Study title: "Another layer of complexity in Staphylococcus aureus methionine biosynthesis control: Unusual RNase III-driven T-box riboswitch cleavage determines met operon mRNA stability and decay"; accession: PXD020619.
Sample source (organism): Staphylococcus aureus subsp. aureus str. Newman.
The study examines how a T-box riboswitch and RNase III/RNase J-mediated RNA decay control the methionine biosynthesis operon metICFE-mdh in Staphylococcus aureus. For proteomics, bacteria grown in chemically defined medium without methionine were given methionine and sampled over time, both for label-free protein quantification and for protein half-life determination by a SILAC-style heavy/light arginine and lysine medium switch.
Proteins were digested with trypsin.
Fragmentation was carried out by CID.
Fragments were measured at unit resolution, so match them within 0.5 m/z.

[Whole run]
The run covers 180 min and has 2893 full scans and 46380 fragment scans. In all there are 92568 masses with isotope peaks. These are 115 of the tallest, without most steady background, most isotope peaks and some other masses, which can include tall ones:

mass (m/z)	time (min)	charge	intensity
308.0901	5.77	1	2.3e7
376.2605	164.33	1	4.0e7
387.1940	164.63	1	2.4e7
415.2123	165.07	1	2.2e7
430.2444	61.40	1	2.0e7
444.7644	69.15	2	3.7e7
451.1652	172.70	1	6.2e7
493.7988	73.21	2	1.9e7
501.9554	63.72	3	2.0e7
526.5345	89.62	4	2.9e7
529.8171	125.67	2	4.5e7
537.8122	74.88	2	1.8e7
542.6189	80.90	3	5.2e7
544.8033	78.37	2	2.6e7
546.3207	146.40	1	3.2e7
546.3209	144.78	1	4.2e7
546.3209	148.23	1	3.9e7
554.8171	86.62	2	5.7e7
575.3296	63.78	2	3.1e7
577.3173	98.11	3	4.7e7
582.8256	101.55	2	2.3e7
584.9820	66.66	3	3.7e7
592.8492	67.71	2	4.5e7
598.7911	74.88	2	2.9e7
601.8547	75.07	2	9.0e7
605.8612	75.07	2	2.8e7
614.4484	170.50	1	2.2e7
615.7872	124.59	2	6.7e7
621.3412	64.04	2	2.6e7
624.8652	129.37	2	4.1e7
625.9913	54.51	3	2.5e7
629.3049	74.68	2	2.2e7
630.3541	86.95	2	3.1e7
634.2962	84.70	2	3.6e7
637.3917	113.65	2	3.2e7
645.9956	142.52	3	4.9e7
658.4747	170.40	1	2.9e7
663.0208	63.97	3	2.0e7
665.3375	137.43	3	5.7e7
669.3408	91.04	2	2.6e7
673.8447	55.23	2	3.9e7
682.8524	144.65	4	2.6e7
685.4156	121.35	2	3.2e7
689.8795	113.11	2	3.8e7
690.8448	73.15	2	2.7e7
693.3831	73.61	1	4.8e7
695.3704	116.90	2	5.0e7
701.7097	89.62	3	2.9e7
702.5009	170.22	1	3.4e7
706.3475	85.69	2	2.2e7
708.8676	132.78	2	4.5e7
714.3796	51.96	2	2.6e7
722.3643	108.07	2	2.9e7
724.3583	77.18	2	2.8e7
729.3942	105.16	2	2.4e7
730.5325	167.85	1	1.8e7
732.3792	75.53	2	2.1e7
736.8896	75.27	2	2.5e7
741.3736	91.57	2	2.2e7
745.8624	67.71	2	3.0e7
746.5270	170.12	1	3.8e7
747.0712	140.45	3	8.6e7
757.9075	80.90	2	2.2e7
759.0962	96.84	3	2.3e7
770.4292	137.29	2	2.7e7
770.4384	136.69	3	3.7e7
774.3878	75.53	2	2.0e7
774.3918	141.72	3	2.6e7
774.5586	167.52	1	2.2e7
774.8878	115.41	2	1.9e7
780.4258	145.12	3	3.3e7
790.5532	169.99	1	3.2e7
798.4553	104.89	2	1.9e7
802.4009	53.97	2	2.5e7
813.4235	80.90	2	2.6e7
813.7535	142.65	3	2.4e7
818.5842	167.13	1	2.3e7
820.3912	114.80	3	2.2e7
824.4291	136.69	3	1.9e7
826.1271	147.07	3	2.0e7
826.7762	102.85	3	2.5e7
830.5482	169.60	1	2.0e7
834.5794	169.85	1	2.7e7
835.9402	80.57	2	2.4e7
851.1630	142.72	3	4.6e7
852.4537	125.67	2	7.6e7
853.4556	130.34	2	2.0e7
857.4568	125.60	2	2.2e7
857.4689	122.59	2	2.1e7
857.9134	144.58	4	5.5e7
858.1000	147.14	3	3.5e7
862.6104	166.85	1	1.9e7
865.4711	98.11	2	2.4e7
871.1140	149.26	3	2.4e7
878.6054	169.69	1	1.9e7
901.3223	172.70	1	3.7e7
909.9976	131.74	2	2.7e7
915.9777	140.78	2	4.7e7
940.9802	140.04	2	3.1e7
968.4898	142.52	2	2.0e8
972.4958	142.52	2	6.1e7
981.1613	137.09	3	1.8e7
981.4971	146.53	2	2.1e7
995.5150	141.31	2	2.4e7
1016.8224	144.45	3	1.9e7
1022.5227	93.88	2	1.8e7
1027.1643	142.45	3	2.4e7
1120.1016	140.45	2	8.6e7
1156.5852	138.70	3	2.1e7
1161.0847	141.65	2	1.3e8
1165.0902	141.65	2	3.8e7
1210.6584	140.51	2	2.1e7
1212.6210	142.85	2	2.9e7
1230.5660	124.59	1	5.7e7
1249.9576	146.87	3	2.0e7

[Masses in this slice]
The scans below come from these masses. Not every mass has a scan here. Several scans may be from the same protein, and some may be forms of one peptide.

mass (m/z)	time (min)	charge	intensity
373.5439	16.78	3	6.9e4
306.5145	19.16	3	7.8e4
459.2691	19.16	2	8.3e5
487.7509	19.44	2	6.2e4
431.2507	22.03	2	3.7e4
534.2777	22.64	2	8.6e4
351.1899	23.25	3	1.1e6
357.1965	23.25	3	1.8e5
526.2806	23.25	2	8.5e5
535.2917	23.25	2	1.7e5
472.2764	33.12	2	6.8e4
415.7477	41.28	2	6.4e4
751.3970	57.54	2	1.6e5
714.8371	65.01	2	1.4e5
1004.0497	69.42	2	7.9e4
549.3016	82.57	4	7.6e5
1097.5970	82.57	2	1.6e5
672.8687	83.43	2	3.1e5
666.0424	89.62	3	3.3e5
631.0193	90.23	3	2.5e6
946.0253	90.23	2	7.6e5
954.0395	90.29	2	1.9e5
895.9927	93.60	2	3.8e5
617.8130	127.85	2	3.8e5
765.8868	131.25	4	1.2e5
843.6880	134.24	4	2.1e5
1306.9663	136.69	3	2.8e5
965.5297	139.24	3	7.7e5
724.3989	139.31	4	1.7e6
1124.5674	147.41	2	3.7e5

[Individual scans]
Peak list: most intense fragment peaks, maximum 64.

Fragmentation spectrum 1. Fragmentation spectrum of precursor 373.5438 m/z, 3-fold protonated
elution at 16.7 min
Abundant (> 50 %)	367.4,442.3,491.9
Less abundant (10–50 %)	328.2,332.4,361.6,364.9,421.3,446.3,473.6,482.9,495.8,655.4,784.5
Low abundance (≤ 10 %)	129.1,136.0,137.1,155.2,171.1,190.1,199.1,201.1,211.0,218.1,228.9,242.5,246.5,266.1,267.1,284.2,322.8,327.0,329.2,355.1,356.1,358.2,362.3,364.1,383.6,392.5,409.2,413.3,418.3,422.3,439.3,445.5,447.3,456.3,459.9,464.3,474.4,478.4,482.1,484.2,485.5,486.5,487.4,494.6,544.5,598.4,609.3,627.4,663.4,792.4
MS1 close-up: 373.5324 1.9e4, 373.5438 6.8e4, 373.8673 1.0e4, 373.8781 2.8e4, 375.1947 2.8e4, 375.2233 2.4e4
Sequence: K[Label:13C(6)15N(2)]VVEYAHEK[Label:13C(6)15N(2)]
Est. probability: 0.99
Identified fragments:
- y(1), 155.2
- y(2), 284.2
- y(3), 421.3
- y(5), 655.4
- y(6), 784.5
- y(7)++, 442.3
- y(8)++, 491.9
- b(4), 464.3
- b(5), 627.4
- b(7)++, 418.3
- y(1)-H2O, 137.1
- b(4)-H2O, 446.3
- b(5)-H2O, 609.3
- y(5)++ or y(8)+++, 328.2
- b(8)++ or y(8)-H2O++, 482.9
- precursor-H2O+++, 367.4
- Y immonium, 136.0
- y(3) isotope, 422.3

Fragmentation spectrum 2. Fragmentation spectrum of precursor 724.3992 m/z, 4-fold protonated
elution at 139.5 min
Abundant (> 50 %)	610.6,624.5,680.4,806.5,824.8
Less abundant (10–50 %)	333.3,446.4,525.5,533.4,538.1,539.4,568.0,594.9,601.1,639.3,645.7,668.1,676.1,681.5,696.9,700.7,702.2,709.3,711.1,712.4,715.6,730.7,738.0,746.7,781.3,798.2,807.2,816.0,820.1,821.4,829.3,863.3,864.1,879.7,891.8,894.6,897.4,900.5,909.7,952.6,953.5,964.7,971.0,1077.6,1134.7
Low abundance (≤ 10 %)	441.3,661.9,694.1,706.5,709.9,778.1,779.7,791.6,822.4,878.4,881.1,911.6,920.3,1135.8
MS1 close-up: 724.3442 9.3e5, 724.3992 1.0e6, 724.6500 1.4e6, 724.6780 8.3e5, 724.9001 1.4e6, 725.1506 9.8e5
Sequence: LGFKEMEEIGLSTGLPLVLHGGTGIPTK
Est. probability: 0.90
Identified fragments:
- y(13)++, 645.7
- y(14)++, 702.2
- y(16)++, 781.3
- y(17)++, 824.8
- y(18)++, 881.1
- y(19)++, 909.7
- b(4), 446.4
- b(6), 706.5
- b(9), 1077.6
- b(9)++, 539.4
- b(10), 1134.7
- b(10)++, 568.0
- b(11)++, 624.5
- b(12)++, 668.1
- y(4)-NH3, 441.3
- y(8)-H2O, 712.4
- y(15)++ or y(22)+++, 730.7
- b(10) isotope, 1135.8

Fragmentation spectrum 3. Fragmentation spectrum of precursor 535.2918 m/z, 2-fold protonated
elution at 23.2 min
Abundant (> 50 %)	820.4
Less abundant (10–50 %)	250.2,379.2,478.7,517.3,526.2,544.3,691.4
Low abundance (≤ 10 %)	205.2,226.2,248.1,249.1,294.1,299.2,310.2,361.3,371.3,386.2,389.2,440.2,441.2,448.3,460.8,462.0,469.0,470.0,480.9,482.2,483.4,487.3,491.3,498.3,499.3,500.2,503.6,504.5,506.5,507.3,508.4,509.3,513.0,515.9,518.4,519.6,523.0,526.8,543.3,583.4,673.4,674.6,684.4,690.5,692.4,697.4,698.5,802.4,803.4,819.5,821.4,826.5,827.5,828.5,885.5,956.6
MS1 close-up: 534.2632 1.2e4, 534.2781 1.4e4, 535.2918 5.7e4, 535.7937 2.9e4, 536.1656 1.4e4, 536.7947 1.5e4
Sequence: IK[Label:13C(6)15N(2)]EFGTSNR[Label:13C(6)15N(4)]
Est. probability: 0.99
Identified fragments:
- y(3), 386.2
- y(4), 487.3
- y(5), 544.3
- y(6), 691.4
- y(7), 820.4
- y(8)++, 478.7
- b(2), 250.2
- b(3), 379.2
- y(7)-H2O, 802.4
- b(3)-H2O, 361.3
- b(4)-H2O, 508.4
- precursor-H2O++, 526.2
- y(6) isotope, 692.4
- y(7) isotope, 821.4

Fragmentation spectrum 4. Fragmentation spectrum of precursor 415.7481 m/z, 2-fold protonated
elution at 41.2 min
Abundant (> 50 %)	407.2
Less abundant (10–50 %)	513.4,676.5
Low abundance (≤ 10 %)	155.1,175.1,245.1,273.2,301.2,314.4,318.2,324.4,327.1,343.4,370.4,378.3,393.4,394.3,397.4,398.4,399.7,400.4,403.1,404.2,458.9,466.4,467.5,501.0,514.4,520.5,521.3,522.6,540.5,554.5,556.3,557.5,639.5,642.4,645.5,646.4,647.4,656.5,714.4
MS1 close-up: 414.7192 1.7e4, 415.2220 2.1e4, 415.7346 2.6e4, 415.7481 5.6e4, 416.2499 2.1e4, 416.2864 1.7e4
Sequence: [Delta:H(2)C(2)]-KYLGPAR
Est. probability: 0.85
Other possibilities: none of these (confidence 0.15)
Identified fragments:
- y(4), 400.4
- y(5), 513.4
- y(6), 676.5
- b(1), 155.1
- b(2), 318.2
- a(5), 557.5
- y(5) isotope, 514.4

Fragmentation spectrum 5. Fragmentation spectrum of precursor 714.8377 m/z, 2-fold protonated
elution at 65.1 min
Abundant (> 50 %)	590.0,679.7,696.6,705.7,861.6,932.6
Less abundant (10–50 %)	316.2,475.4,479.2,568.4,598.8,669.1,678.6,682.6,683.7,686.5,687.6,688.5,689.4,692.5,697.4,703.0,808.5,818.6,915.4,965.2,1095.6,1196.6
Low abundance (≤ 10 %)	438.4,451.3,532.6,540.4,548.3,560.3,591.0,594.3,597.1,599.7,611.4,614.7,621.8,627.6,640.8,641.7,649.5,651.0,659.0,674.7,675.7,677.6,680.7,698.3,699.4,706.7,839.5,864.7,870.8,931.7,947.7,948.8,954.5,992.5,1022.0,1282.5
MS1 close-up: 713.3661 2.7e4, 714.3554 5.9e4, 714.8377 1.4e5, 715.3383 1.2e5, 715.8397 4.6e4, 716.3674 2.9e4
Sequence: MTTYNEVDNLTK
Est. probability: 0.99
Identified fragments:
- y(4), 475.4
- y(6), 689.4
- y(7), 818.6
- y(8), 932.6
- y(9), 1095.6
- y(9)++, 548.3
- y(10), 1196.6
- y(10)++, 598.8
- y(11)++, 649.5
- b(5), 611.4
- b(7), 839.5
- b(8), 954.5
- b(11), 1282.5
- y(10)-H2O++, 590.0
- b(3)-H2O, 316.2
- b(4)-H2O, 479.2
- b(5)-NH3, 594.3
- precursor-H2O++, 705.7

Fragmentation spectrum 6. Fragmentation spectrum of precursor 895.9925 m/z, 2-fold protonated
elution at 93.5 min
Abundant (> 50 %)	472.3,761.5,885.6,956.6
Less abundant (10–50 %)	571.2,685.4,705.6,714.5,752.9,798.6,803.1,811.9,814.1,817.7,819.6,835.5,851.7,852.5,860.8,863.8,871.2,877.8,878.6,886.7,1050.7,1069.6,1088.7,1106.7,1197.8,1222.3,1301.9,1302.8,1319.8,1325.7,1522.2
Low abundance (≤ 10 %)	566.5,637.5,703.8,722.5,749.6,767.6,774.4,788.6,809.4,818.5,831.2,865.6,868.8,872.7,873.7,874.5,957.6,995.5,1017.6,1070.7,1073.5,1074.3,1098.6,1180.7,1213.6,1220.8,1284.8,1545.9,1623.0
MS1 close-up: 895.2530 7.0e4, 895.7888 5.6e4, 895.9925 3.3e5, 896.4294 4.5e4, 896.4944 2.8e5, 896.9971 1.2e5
Sequence: APTPVQQLASINVPEAR
Est. probability: 0.99
Identified fragments:
- y(4), 472.3
- y(6), 685.4
- y(7), 798.6
- y(8), 885.6
- y(9), 956.6
- y(10), 1069.6
- y(11), 1197.8
- y(12), 1325.7
- y(14)++, 761.5
- y(15), 1623.0
- y(15)++, 811.9
- y(16)++, 860.8
- b(7), 722.5
- b(8), 835.5
- b(11), 1106.7
- b(12), 1220.8
- b(13), 1319.8
- b(15), 1545.9
- y(11)-NH3, 1180.7
- y(15)-H2O++, 803.1
- y(16)-H2O++, 851.7
- b(7)-NH3, 705.6
- b(11)-H2O, 1088.7
- b(13)-H2O, 1301.9
- a(9), 878.6
- y(8) isotope, 886.7
- y(9) isotope, 957.6
- y(10) isotope, 1070.7
- b(13)-H2O isotope, 1302.8

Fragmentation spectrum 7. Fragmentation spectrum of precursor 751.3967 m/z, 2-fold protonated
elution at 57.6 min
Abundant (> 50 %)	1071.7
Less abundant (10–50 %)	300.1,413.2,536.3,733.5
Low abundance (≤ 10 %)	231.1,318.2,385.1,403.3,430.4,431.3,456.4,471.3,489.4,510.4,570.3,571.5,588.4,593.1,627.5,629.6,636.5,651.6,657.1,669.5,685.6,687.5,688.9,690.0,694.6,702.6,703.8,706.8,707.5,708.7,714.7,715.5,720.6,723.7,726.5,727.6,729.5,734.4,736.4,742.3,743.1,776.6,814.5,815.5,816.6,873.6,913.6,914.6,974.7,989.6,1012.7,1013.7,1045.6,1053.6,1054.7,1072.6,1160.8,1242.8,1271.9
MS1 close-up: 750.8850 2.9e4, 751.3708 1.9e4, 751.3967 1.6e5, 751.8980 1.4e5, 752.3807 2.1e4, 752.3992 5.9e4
Sequence: TESIPTGNNVTQLK
Est. probability: 0.99
Identified fragments:
- y(4), 489.4
- y(6), 702.6
- y(8), 873.6
- y(9), 974.7
- y(10), 1071.7
- y(10)++, 536.3
- y(12), 1271.9
- y(12)++, 636.5
- b(3), 318.2
- b(4), 431.3
- b(12), 1242.8
- y(10)-H2O, 1053.6
- b(3)-H2O, 300.1
- b(4)-H2O, 413.2
- b(5)-H2O, 510.4
- a(4), 403.3
- precursor-H2O++, 742.3
- y(10) isotope, 1072.6

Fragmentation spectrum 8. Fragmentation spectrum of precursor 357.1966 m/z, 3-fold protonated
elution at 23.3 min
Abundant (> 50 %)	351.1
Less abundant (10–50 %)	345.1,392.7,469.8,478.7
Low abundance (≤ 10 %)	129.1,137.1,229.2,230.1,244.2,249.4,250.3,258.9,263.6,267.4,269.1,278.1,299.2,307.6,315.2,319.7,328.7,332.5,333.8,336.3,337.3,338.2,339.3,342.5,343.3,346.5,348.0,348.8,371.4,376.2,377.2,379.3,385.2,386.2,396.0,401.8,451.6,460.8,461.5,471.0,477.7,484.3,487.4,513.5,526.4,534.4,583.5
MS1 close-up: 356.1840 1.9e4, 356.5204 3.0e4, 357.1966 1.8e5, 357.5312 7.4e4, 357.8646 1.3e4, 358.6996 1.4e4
Sequence: IK[Label:13C(6)15N(2)]EFGTSNR[Label:13C(6)15N(4)]
Est. probability: 0.98
Identified fragments:
- y(2), 299.2
- y(4)++, 244.2
- y(8)++, 478.7
- b(4), 526.4
- y(8)-H2O++, 469.8

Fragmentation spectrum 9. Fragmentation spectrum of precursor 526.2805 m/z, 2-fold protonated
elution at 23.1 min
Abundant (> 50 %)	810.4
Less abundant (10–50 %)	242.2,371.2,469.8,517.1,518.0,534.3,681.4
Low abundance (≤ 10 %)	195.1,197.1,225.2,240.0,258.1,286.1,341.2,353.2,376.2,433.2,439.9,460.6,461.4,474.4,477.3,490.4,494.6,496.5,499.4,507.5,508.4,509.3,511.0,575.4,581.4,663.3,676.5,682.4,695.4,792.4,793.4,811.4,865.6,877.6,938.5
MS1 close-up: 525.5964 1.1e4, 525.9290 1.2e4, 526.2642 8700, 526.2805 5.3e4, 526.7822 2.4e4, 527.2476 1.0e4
Sequence: IKEFGTSNR
Est. probability: 0.99
Identified fragments:
- y(3), 376.2
- y(4), 477.3
- y(5), 534.3
- y(6), 681.4
- y(7), 810.4
- y(8)++, 469.8
- b(2), 242.2
- b(3), 371.2
- b(5), 575.4
- y(7)-H2O, 792.4
- b(3)-H2O, 353.2
- a(4), 490.4
- precursor-H2O++, 517.1
- y(6) isotope, 682.4
- y(7) isotope, 811.4

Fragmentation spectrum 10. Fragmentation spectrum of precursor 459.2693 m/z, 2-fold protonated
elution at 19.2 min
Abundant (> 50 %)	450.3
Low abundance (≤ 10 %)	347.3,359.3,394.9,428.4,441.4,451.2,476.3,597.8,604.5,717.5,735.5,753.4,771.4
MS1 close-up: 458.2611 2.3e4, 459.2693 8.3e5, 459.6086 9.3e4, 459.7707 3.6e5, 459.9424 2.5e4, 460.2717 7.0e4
Sequence: EAIKETVK
Est. probability: 0.99
Identified fragments:
- y(5), 604.5
- y(7)++, 394.9
- b(7)-H2O, 753.4
- precursor-H2O++, 450.3

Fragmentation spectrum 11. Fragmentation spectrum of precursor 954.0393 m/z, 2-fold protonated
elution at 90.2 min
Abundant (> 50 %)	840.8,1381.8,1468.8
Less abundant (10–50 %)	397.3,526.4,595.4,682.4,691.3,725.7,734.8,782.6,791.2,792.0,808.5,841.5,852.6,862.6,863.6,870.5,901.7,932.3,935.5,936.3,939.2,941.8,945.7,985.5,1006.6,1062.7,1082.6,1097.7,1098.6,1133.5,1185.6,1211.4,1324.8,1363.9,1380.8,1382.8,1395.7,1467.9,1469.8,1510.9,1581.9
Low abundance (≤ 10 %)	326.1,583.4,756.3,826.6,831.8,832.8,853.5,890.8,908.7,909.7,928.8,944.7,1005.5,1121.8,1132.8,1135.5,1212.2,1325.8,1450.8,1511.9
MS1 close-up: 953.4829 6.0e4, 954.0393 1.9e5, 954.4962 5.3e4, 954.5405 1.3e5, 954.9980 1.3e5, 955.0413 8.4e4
Sequence: LLVISPYDK[Label:13C(6)15N(2)]TSVADIEK[Label:13C(6)15N(2)]
Est. probability: 0.99
Identified fragments:
- y(3), 397.3
- y(5), 583.4
- y(6), 682.4
- y(8), 870.5
- y(9), 1006.6
- y(12), 1381.8
- y(12)++, 691.3
- y(13), 1468.8
- y(13)++, 734.8
- y(14), 1581.9
- y(14)++, 791.2
- y(15)++, 840.8
- b(3), 326.1
- b(5), 526.4
- b(12), 1324.8
- b(13), 1395.7
- b(14), 1510.9
- y(13)-H2O, 1450.8
- a(6), 595.4
- y(10) or b(10)-NH3, 1121.8
- b(12) isotope, 1325.8
- y(12) isotope, 1382.8
- y(13) isotope, 1469.8
- b(14) isotope, 1511.9

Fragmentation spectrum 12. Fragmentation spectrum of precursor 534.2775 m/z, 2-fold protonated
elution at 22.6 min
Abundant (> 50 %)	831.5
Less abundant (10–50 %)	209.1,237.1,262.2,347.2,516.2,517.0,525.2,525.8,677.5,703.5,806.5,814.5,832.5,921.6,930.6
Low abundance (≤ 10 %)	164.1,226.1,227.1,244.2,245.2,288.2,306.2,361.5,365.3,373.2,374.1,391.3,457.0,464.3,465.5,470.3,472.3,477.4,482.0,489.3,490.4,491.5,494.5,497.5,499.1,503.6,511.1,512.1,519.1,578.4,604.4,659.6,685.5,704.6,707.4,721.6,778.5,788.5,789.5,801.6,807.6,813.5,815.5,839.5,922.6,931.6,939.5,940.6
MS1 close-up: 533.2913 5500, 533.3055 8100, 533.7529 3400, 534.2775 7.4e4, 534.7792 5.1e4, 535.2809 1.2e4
Sequence: HVQVNVEDK
Est. probability: 0.99
Identified fragments:
- y(2), 262.2
- y(3), 391.3
- y(4), 490.4
- y(5), 604.4
- y(6), 703.5
- y(7), 831.5
- y(8), 930.6
- b(2), 237.1
- b(3), 365.3
- b(4), 464.3
- b(5), 578.4
- b(6), 677.5
- b(7), 806.5
- b(8), 921.6
- y(2)-NH3, 245.2
- y(3)-H2O, 373.2
- y(4)-H2O, 472.3
- y(6)-H2O, 685.5
- y(7)-H2O, 813.5
- y(7)-NH3, 814.5
- b(3)-H2O, 347.2
- a(2), 209.1
- precursor-H2O++, 525.2
- y(3)-H2O isotope, 374.1
- y(6) isotope, 704.6
- b(7) isotope, 807.6
- y(7)-NH3 isotope, 815.5
- y(7) isotope, 832.5
- b(8) isotope, 922.6
- y(8) isotope, 931.6

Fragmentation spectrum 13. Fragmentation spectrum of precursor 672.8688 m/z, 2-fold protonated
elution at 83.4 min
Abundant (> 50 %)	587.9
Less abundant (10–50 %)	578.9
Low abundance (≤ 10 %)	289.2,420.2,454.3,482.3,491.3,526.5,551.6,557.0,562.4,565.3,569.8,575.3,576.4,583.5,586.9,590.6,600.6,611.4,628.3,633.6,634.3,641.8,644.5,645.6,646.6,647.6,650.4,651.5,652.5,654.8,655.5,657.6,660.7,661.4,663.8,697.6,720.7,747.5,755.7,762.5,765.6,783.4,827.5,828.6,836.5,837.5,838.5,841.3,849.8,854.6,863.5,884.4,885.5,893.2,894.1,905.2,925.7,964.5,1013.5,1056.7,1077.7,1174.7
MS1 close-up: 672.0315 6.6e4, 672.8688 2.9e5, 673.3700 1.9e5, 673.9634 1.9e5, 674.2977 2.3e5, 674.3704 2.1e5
Sequence: GIPLTTSIAAMNR
Est. probability: 0.99
Identified fragments:
- y(3), 420.2
- y(4), 491.3
- y(5), 562.4
- y(7), 762.5
- y(8), 863.5
- y(9), 964.5
- y(11), 1174.7
- y(11)++, 587.9
- b(5), 482.3
- b(8), 783.4
- b(9), 854.6
- y(11)-H2O++, 578.9
- b(6)-H2O, 565.3
- b(7)-H2O, 652.5
- b(8)-H2O, 765.6
- b(9)-H2O, 836.5
- b(9)-H2O isotope, 837.5

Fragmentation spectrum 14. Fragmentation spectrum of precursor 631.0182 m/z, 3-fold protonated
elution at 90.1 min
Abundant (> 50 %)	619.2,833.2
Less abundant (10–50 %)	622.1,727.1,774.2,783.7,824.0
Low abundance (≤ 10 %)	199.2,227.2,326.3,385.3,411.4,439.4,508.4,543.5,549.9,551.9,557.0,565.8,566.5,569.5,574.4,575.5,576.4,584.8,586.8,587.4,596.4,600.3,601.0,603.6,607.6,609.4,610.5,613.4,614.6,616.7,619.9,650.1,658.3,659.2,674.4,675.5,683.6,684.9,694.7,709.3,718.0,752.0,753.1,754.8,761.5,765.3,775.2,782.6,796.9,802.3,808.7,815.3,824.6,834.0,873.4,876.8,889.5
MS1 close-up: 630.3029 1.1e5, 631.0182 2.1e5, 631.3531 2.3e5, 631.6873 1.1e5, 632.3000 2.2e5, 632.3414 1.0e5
Against scan 11, this peptide measures about 16.03 Da lighter. The peaks in common include that scan's b(3). Moved by the same mass, divided by the ion's charge: that scan's y(12)++ to 683.6, y(13)++ to 727.1, y(14)++ to 783.7, y(15)++ to 833.2.
Sequence: LLVISPYDKTSVADIEK
Est. probability: 0.99
Identified fragments:
- y(5), 575.5
- y(6), 674.4
- y(7), 761.5
- y(12)++, 683.6
- y(13)++, 727.1
- y(14)++, 783.7
- y(15)++, 833.2
- y(16)++, 889.5
- b(2), 227.2
- b(3), 326.3
- b(4), 439.4
- b(11)++, 609.4
- b(13)++, 694.7
- b(14)++, 752.0
- b(15)++, 808.7
- y(15)-H2O++, 824.0
- a(2), 199.2
- y(5) isotope, 576.4
- y(6) isotope, 675.5

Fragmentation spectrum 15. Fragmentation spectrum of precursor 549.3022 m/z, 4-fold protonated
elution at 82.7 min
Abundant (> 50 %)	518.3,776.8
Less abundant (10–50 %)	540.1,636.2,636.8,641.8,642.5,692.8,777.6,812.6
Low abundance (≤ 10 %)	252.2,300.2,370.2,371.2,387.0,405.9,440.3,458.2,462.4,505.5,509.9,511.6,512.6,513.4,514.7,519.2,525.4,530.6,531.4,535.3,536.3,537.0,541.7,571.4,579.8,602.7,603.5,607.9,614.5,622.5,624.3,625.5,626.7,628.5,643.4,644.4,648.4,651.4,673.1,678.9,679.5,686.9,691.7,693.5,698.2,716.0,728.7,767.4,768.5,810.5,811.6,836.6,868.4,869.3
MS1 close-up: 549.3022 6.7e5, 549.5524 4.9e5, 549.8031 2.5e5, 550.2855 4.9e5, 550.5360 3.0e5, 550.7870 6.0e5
Sequence: TGIDALAPALGSVHGPYK[Label:13C(6)15N(2)]GEPK[Label:13C(6)15N(2)]
Est. probability: 0.99
Identified fragments:
- y(2), 252.2
- y(12)++, 636.2
- y(14)++, 728.7
- y(15)++, 776.8
- y(15)+++, 518.3
- y(16)++, 812.6
- y(19)+++, 641.8
- b(5), 458.2
- b(6), 571.4
- b(7), 642.5
- b(9), 810.5
- y(13)++ or y(21)-H2O+++, 692.8
- b(7) isotope, 643.4
- b(9) isotope, 811.6

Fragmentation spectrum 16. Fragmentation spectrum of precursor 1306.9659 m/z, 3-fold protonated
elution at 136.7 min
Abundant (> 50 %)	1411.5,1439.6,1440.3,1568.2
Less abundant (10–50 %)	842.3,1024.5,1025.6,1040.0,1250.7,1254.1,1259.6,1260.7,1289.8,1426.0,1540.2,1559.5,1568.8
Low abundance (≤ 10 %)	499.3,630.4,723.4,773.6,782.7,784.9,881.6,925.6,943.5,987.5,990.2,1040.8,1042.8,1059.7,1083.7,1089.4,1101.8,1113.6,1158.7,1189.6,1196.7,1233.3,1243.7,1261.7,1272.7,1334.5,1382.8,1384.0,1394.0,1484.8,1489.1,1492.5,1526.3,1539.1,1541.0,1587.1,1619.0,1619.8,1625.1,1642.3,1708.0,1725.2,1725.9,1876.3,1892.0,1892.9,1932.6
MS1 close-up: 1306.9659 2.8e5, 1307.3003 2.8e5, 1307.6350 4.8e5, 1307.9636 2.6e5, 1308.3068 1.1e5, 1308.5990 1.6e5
Sequence: GVSVEAELGTVGGQEDDVVADGIIYADPKEC[Carbamidomethyl]QELVEK
Est. probability: 0.90
Identified fragments:
- y(10), 1259.6
- y(10)++, 630.4
- y(12)++, 723.4
- y(16), 1892.0
- y(19)++, 1089.4
- y(26)++, 1439.6
- y(27)++, 1489.1
- y(28)++, 1539.1
- y(29)++, 1568.2
- b(9), 842.3
- b(10), 943.5
- b(10)-H2O, 925.6
- b(11)-H2O, 1024.5
- b(22)++ or b(11), 1042.8
- y(16) isotope, 1892.9

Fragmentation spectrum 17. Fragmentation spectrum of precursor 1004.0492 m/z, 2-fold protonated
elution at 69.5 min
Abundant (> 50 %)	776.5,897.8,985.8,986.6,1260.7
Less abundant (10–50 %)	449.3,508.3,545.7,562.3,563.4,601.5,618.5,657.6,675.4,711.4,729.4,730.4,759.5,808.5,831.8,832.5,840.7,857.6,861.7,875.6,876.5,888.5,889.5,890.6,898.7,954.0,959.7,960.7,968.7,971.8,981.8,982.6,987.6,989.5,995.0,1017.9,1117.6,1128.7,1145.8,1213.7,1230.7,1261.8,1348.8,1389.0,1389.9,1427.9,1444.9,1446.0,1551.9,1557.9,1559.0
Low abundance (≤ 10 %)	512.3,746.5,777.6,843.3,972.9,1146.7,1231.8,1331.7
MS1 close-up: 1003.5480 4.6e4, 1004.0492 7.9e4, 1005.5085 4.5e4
Sequence: VLNQYKDQQITILTNSK with an M+1 precursor
Est. probability: 0.99
Identified fragments:
- y(4), 449.3
- y(5), 562.3
- y(6), 675.4
- y(7), 776.5
- y(8), 889.5
- y(10), 1145.8
- y(11), 1260.7
- y(12), 1389.0
- y(13), 1551.9
- y(14)++, 840.7
- y(15)++, 897.8
- b(5), 618.5
- b(6), 746.5
- b(8), 989.5
- b(9), 1117.6
- b(10), 1230.7
- b(11), 1331.7
- b(12), 1444.9
- b(13), 1557.9
- b(6)-NH3, 729.4
- b(10)-NH3, 1213.7
- y(5) isotope, 563.4
- y(7) isotope, 777.6
- y(8) isotope, 890.6
- y(10) isotope, 1146.7
- b(10) isotope, 1231.8
- y(11) isotope, 1261.8
- y(12) isotope, 1389.9
- b(12) isotope, 1446.0
- b(13) isotope, 1559.0

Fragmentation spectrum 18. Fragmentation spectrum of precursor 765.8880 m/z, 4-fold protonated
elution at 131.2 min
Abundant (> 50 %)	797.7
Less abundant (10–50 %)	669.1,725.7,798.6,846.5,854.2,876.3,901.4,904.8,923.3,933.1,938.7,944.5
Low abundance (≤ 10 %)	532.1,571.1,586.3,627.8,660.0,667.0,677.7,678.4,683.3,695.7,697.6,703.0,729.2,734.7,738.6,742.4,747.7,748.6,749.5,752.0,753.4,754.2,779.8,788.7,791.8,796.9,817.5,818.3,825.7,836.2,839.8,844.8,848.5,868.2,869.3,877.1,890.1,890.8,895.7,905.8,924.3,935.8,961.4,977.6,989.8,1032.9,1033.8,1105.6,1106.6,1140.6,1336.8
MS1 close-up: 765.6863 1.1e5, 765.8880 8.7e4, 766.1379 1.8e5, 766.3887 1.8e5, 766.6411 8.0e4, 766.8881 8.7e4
Sequence: MVEGLMHDLNITIPVAIHLDH[Carbamidomethyl]GSSFEK
Est. probability: 0.40
Other possibilities: MVEGLMHDLNITIPVAIHLDHGSSFE[Carbamidomethyl]K (confidence 0.15); MVEGLMHDLNITIPVAIH[Carbamidomethyl]LDHGSSFEK (confidence 0.10); none of these (confidence 0.35)
Identified fragments (first sequence):
- y(7), 848.5
- y(14)++, 797.7
- y(14)+++, 532.1
- y(15)++, 854.2
- y(16)++, 904.8
- y(24)+++, 901.4
- y(25)+++, 944.5
- b(10), 1140.6
- b(16)++, 868.2

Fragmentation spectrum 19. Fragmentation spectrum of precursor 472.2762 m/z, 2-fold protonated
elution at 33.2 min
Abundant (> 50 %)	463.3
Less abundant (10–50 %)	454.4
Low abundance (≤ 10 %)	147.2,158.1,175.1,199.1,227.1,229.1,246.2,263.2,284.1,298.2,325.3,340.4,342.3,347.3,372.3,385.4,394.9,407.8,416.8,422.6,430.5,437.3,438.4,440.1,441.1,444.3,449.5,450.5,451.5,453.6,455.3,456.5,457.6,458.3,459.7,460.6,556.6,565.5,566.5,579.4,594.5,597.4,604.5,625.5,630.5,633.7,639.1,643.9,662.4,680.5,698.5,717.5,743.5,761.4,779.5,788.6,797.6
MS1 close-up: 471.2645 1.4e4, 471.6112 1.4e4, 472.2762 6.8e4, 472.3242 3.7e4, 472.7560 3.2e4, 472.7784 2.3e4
Sequence: [Delta:H(2)C(2)]-EAIKETVK
Est. probability: 0.85
Other possibilities: none of these (confidence 0.15)
Identified fragments:
- y(3), 347.3
- y(5), 604.5
- y(6), 717.5
- y(7), 788.6
- y(7)++, 394.9
- b(2), 227.1
- b(5), 597.4
- b(7), 797.6
- b(5)-H2O, 579.4
- b(7)-H2O, 779.5
- precursor-H2O++, 463.3

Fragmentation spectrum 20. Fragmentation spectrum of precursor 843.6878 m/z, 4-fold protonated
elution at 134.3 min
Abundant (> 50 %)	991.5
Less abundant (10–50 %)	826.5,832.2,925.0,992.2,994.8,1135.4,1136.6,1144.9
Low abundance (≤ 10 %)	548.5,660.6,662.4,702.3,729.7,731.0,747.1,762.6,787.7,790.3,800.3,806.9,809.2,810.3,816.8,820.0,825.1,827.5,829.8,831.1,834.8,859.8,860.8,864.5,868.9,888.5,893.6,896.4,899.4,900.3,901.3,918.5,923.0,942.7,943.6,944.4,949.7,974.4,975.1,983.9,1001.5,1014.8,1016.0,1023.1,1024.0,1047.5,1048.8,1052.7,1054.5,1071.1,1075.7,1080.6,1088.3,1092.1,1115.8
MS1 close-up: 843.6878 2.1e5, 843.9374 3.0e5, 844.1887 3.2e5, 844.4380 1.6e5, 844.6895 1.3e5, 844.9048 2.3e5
Sequence: ANSNLLNGVTVDYYGAPTPVQQLASINVPEAR
Est. probability: 0.60
Other possibilities: none of these (confidence 0.40)
Identified fragments:
- y(16)++, 860.8
- y(21)++, 1144.9

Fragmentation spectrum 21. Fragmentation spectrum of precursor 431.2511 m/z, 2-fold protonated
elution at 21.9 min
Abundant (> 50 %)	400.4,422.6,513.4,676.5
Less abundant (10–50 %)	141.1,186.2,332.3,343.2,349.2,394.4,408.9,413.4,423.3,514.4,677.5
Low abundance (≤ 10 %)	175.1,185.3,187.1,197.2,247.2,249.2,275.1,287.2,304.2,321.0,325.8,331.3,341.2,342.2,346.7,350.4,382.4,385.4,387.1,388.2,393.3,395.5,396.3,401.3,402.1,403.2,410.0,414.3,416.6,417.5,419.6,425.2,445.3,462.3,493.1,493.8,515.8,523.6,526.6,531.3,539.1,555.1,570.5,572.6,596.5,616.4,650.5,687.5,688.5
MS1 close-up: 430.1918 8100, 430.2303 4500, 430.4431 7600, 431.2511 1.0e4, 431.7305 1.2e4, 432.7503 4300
Against scan 4, this peptide measures about 31.01 Da heavier. Shared peaks include scan 4's y(4), y(5) and y(6). Shifted by that mass: scan 4's b(1) to 186.2, b(2) to 349.2.
Sequence: [Carbamidomethyl]-KYLGPAR
Est. probability: 0.70
Other possibilities: K[Carbamidomethyl]YLGPAR (confidence 0.20)
Identified fragments (first sequence):
- y(1), 175.1
- y(3), 343.2
- y(4), 400.4
- y(5), 513.4
- y(6), 676.5
- b(1), 186.2
- b(2), 349.2
- b(3), 462.3
- b(6), 687.5
- b(2)-H2O, 331.3
- b(2)-NH3, 332.3
- b(3)-NH3, 445.3
- precursor-H2O++, 422.6
- b(2) isotope, 350.4
- y(4) isotope, 401.3
- y(5) isotope, 514.4
- y(6) isotope, 677.5
- b(6) isotope, 688.5

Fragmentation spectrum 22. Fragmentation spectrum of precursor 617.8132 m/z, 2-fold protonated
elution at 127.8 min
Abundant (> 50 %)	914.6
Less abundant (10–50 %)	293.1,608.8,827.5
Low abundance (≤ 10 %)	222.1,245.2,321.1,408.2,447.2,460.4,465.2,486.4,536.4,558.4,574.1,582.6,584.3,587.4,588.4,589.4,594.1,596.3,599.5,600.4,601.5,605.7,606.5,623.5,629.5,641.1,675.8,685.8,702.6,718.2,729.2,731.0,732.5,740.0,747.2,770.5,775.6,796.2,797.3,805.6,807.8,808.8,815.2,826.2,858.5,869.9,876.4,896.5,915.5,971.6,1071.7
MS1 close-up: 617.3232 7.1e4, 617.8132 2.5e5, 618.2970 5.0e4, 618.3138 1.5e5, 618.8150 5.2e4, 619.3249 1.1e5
Sequence: unassigned

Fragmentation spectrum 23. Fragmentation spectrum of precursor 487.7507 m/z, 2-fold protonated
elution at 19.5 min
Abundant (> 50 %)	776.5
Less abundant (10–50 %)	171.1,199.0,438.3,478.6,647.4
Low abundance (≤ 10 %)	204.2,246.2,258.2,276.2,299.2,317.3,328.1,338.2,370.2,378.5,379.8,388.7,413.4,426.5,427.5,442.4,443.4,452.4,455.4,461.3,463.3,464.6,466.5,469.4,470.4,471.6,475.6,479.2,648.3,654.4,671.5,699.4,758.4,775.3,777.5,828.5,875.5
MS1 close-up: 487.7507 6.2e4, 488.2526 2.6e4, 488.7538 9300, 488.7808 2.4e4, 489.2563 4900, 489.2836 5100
Sequence: VVEYAHEK
Est. probability: 0.99
Identified fragments:
- y(2), 276.2
- y(3), 413.4
- y(5), 647.4
- y(6), 776.5
- y(6)++, 388.7
- y(7), 875.5
- y(7)++, 438.3
- b(2), 199.0
- b(3), 328.1
- b(6), 699.4
- b(7), 828.5
- y(6)-H2O, 758.4
- y(6)-H2O++, 379.8
- a(2), 171.1
- a(4), 463.3
- precursor-H2O++, 478.6
- y(5) isotope, 648.3
- y(6) isotope, 777.5

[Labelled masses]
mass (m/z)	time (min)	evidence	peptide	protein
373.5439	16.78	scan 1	K[Label:13C(6)15N(2)]VVEYAHEK[Label:13C(6)15N(2)]	fba
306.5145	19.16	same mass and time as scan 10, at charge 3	EAIKETVK	fba
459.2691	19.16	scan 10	EAIKETVK	fba
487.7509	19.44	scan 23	VVEYAHEK	fba
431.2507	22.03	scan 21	[Carbamidomethyl]-KYLGPAR (site uncertain)	fba
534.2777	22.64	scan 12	HVQVNVEDK	sspP
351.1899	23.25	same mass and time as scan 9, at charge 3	IKEFGTSNR	fba
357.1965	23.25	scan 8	IK[Label:13C(6)15N(2)]EFGTSNR[Label:13C(6)15N(4)]	fba
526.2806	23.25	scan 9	IKEFGTSNR	fba
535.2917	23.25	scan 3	IK[Label:13C(6)15N(2)]EFGTSNR[Label:13C(6)15N(4)]	fba
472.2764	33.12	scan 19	[Delta:H(2)C(2)]-EAIKETVK	fba
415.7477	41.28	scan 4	[Delta:H(2)C(2)]-KYLGPAR	fba
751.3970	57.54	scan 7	TESIPTGNNVTQLK	sspP
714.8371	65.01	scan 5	MTTYNEVDNLTK	sspP
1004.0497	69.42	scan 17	VLNQYKDQQITILTNSK with an M+1 precursor	sspP
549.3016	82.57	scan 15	TGIDALAPALGSVHGPYK[Label:13C(6)15N(2)]GEPK[Label:13C(6)15N(2)]	fba
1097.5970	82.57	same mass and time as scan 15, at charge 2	TGIDALAPALGSVHGPYK[Label:13C(6)15N(2)]GEPK[Label:13C(6)15N(2)]	fba
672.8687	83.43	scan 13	GIPLTTSIAAMNR	sdhB
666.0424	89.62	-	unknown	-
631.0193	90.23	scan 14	LLVISPYDKTSVADIEK	frr
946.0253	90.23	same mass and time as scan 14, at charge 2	LLVISPYDKTSVADIEK	frr
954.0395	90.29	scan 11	LLVISPYDK[Label:13C(6)15N(2)]TSVADIEK[Label:13C(6)15N(2)]	frr
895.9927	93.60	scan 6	APTPVQQLASINVPEAR	frr
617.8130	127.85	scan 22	unknown	-
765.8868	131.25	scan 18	MVEGLMHDLNITIPVAIHLDH[Carbamidomethyl]GSSFEK (only a guess)	fba, if the peptide is right
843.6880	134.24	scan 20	ANSNLLNGVTVDYYGAPTPVQQLASINVPEAR (uncertain)	frr, if the peptide is right
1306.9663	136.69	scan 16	GVSVEAELGTVGGQEDDVVADGIIYADPKEC[Carbamidomethyl]QELVEK	fba
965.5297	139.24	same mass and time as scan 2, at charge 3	LGFKEMEEIGLSTGLPLVLHGGTGIPTK	fba
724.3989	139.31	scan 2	LGFKEMEEIGLSTGLPLVLHGGTGIPTK	fba
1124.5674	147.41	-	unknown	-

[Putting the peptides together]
- Scans 1, 2, 3, 4, 8, 9, 10, 15, 16, 19, 21 and 23: 8 peptides of Fructose-bisphosphate aldolase (fba, P67477). These scans cover residues 122-217, 259-273 and 276-284 of its 286 residues. Scan 18 may belong here too.
- Scans 5, 7, 12 and 17: 4 peptides of Staphopain A (sspP, P65825). These scans cover residues 38-46, 139-155, 183-196 and 301-312 of its 388 residues.
- Scans 6, 11 and 14: 2 peptides of Ribosome-recycling factor (frr, A6QGF9). These scans cover residues 46-79 of its 184 residues. Scan 20 may belong here too.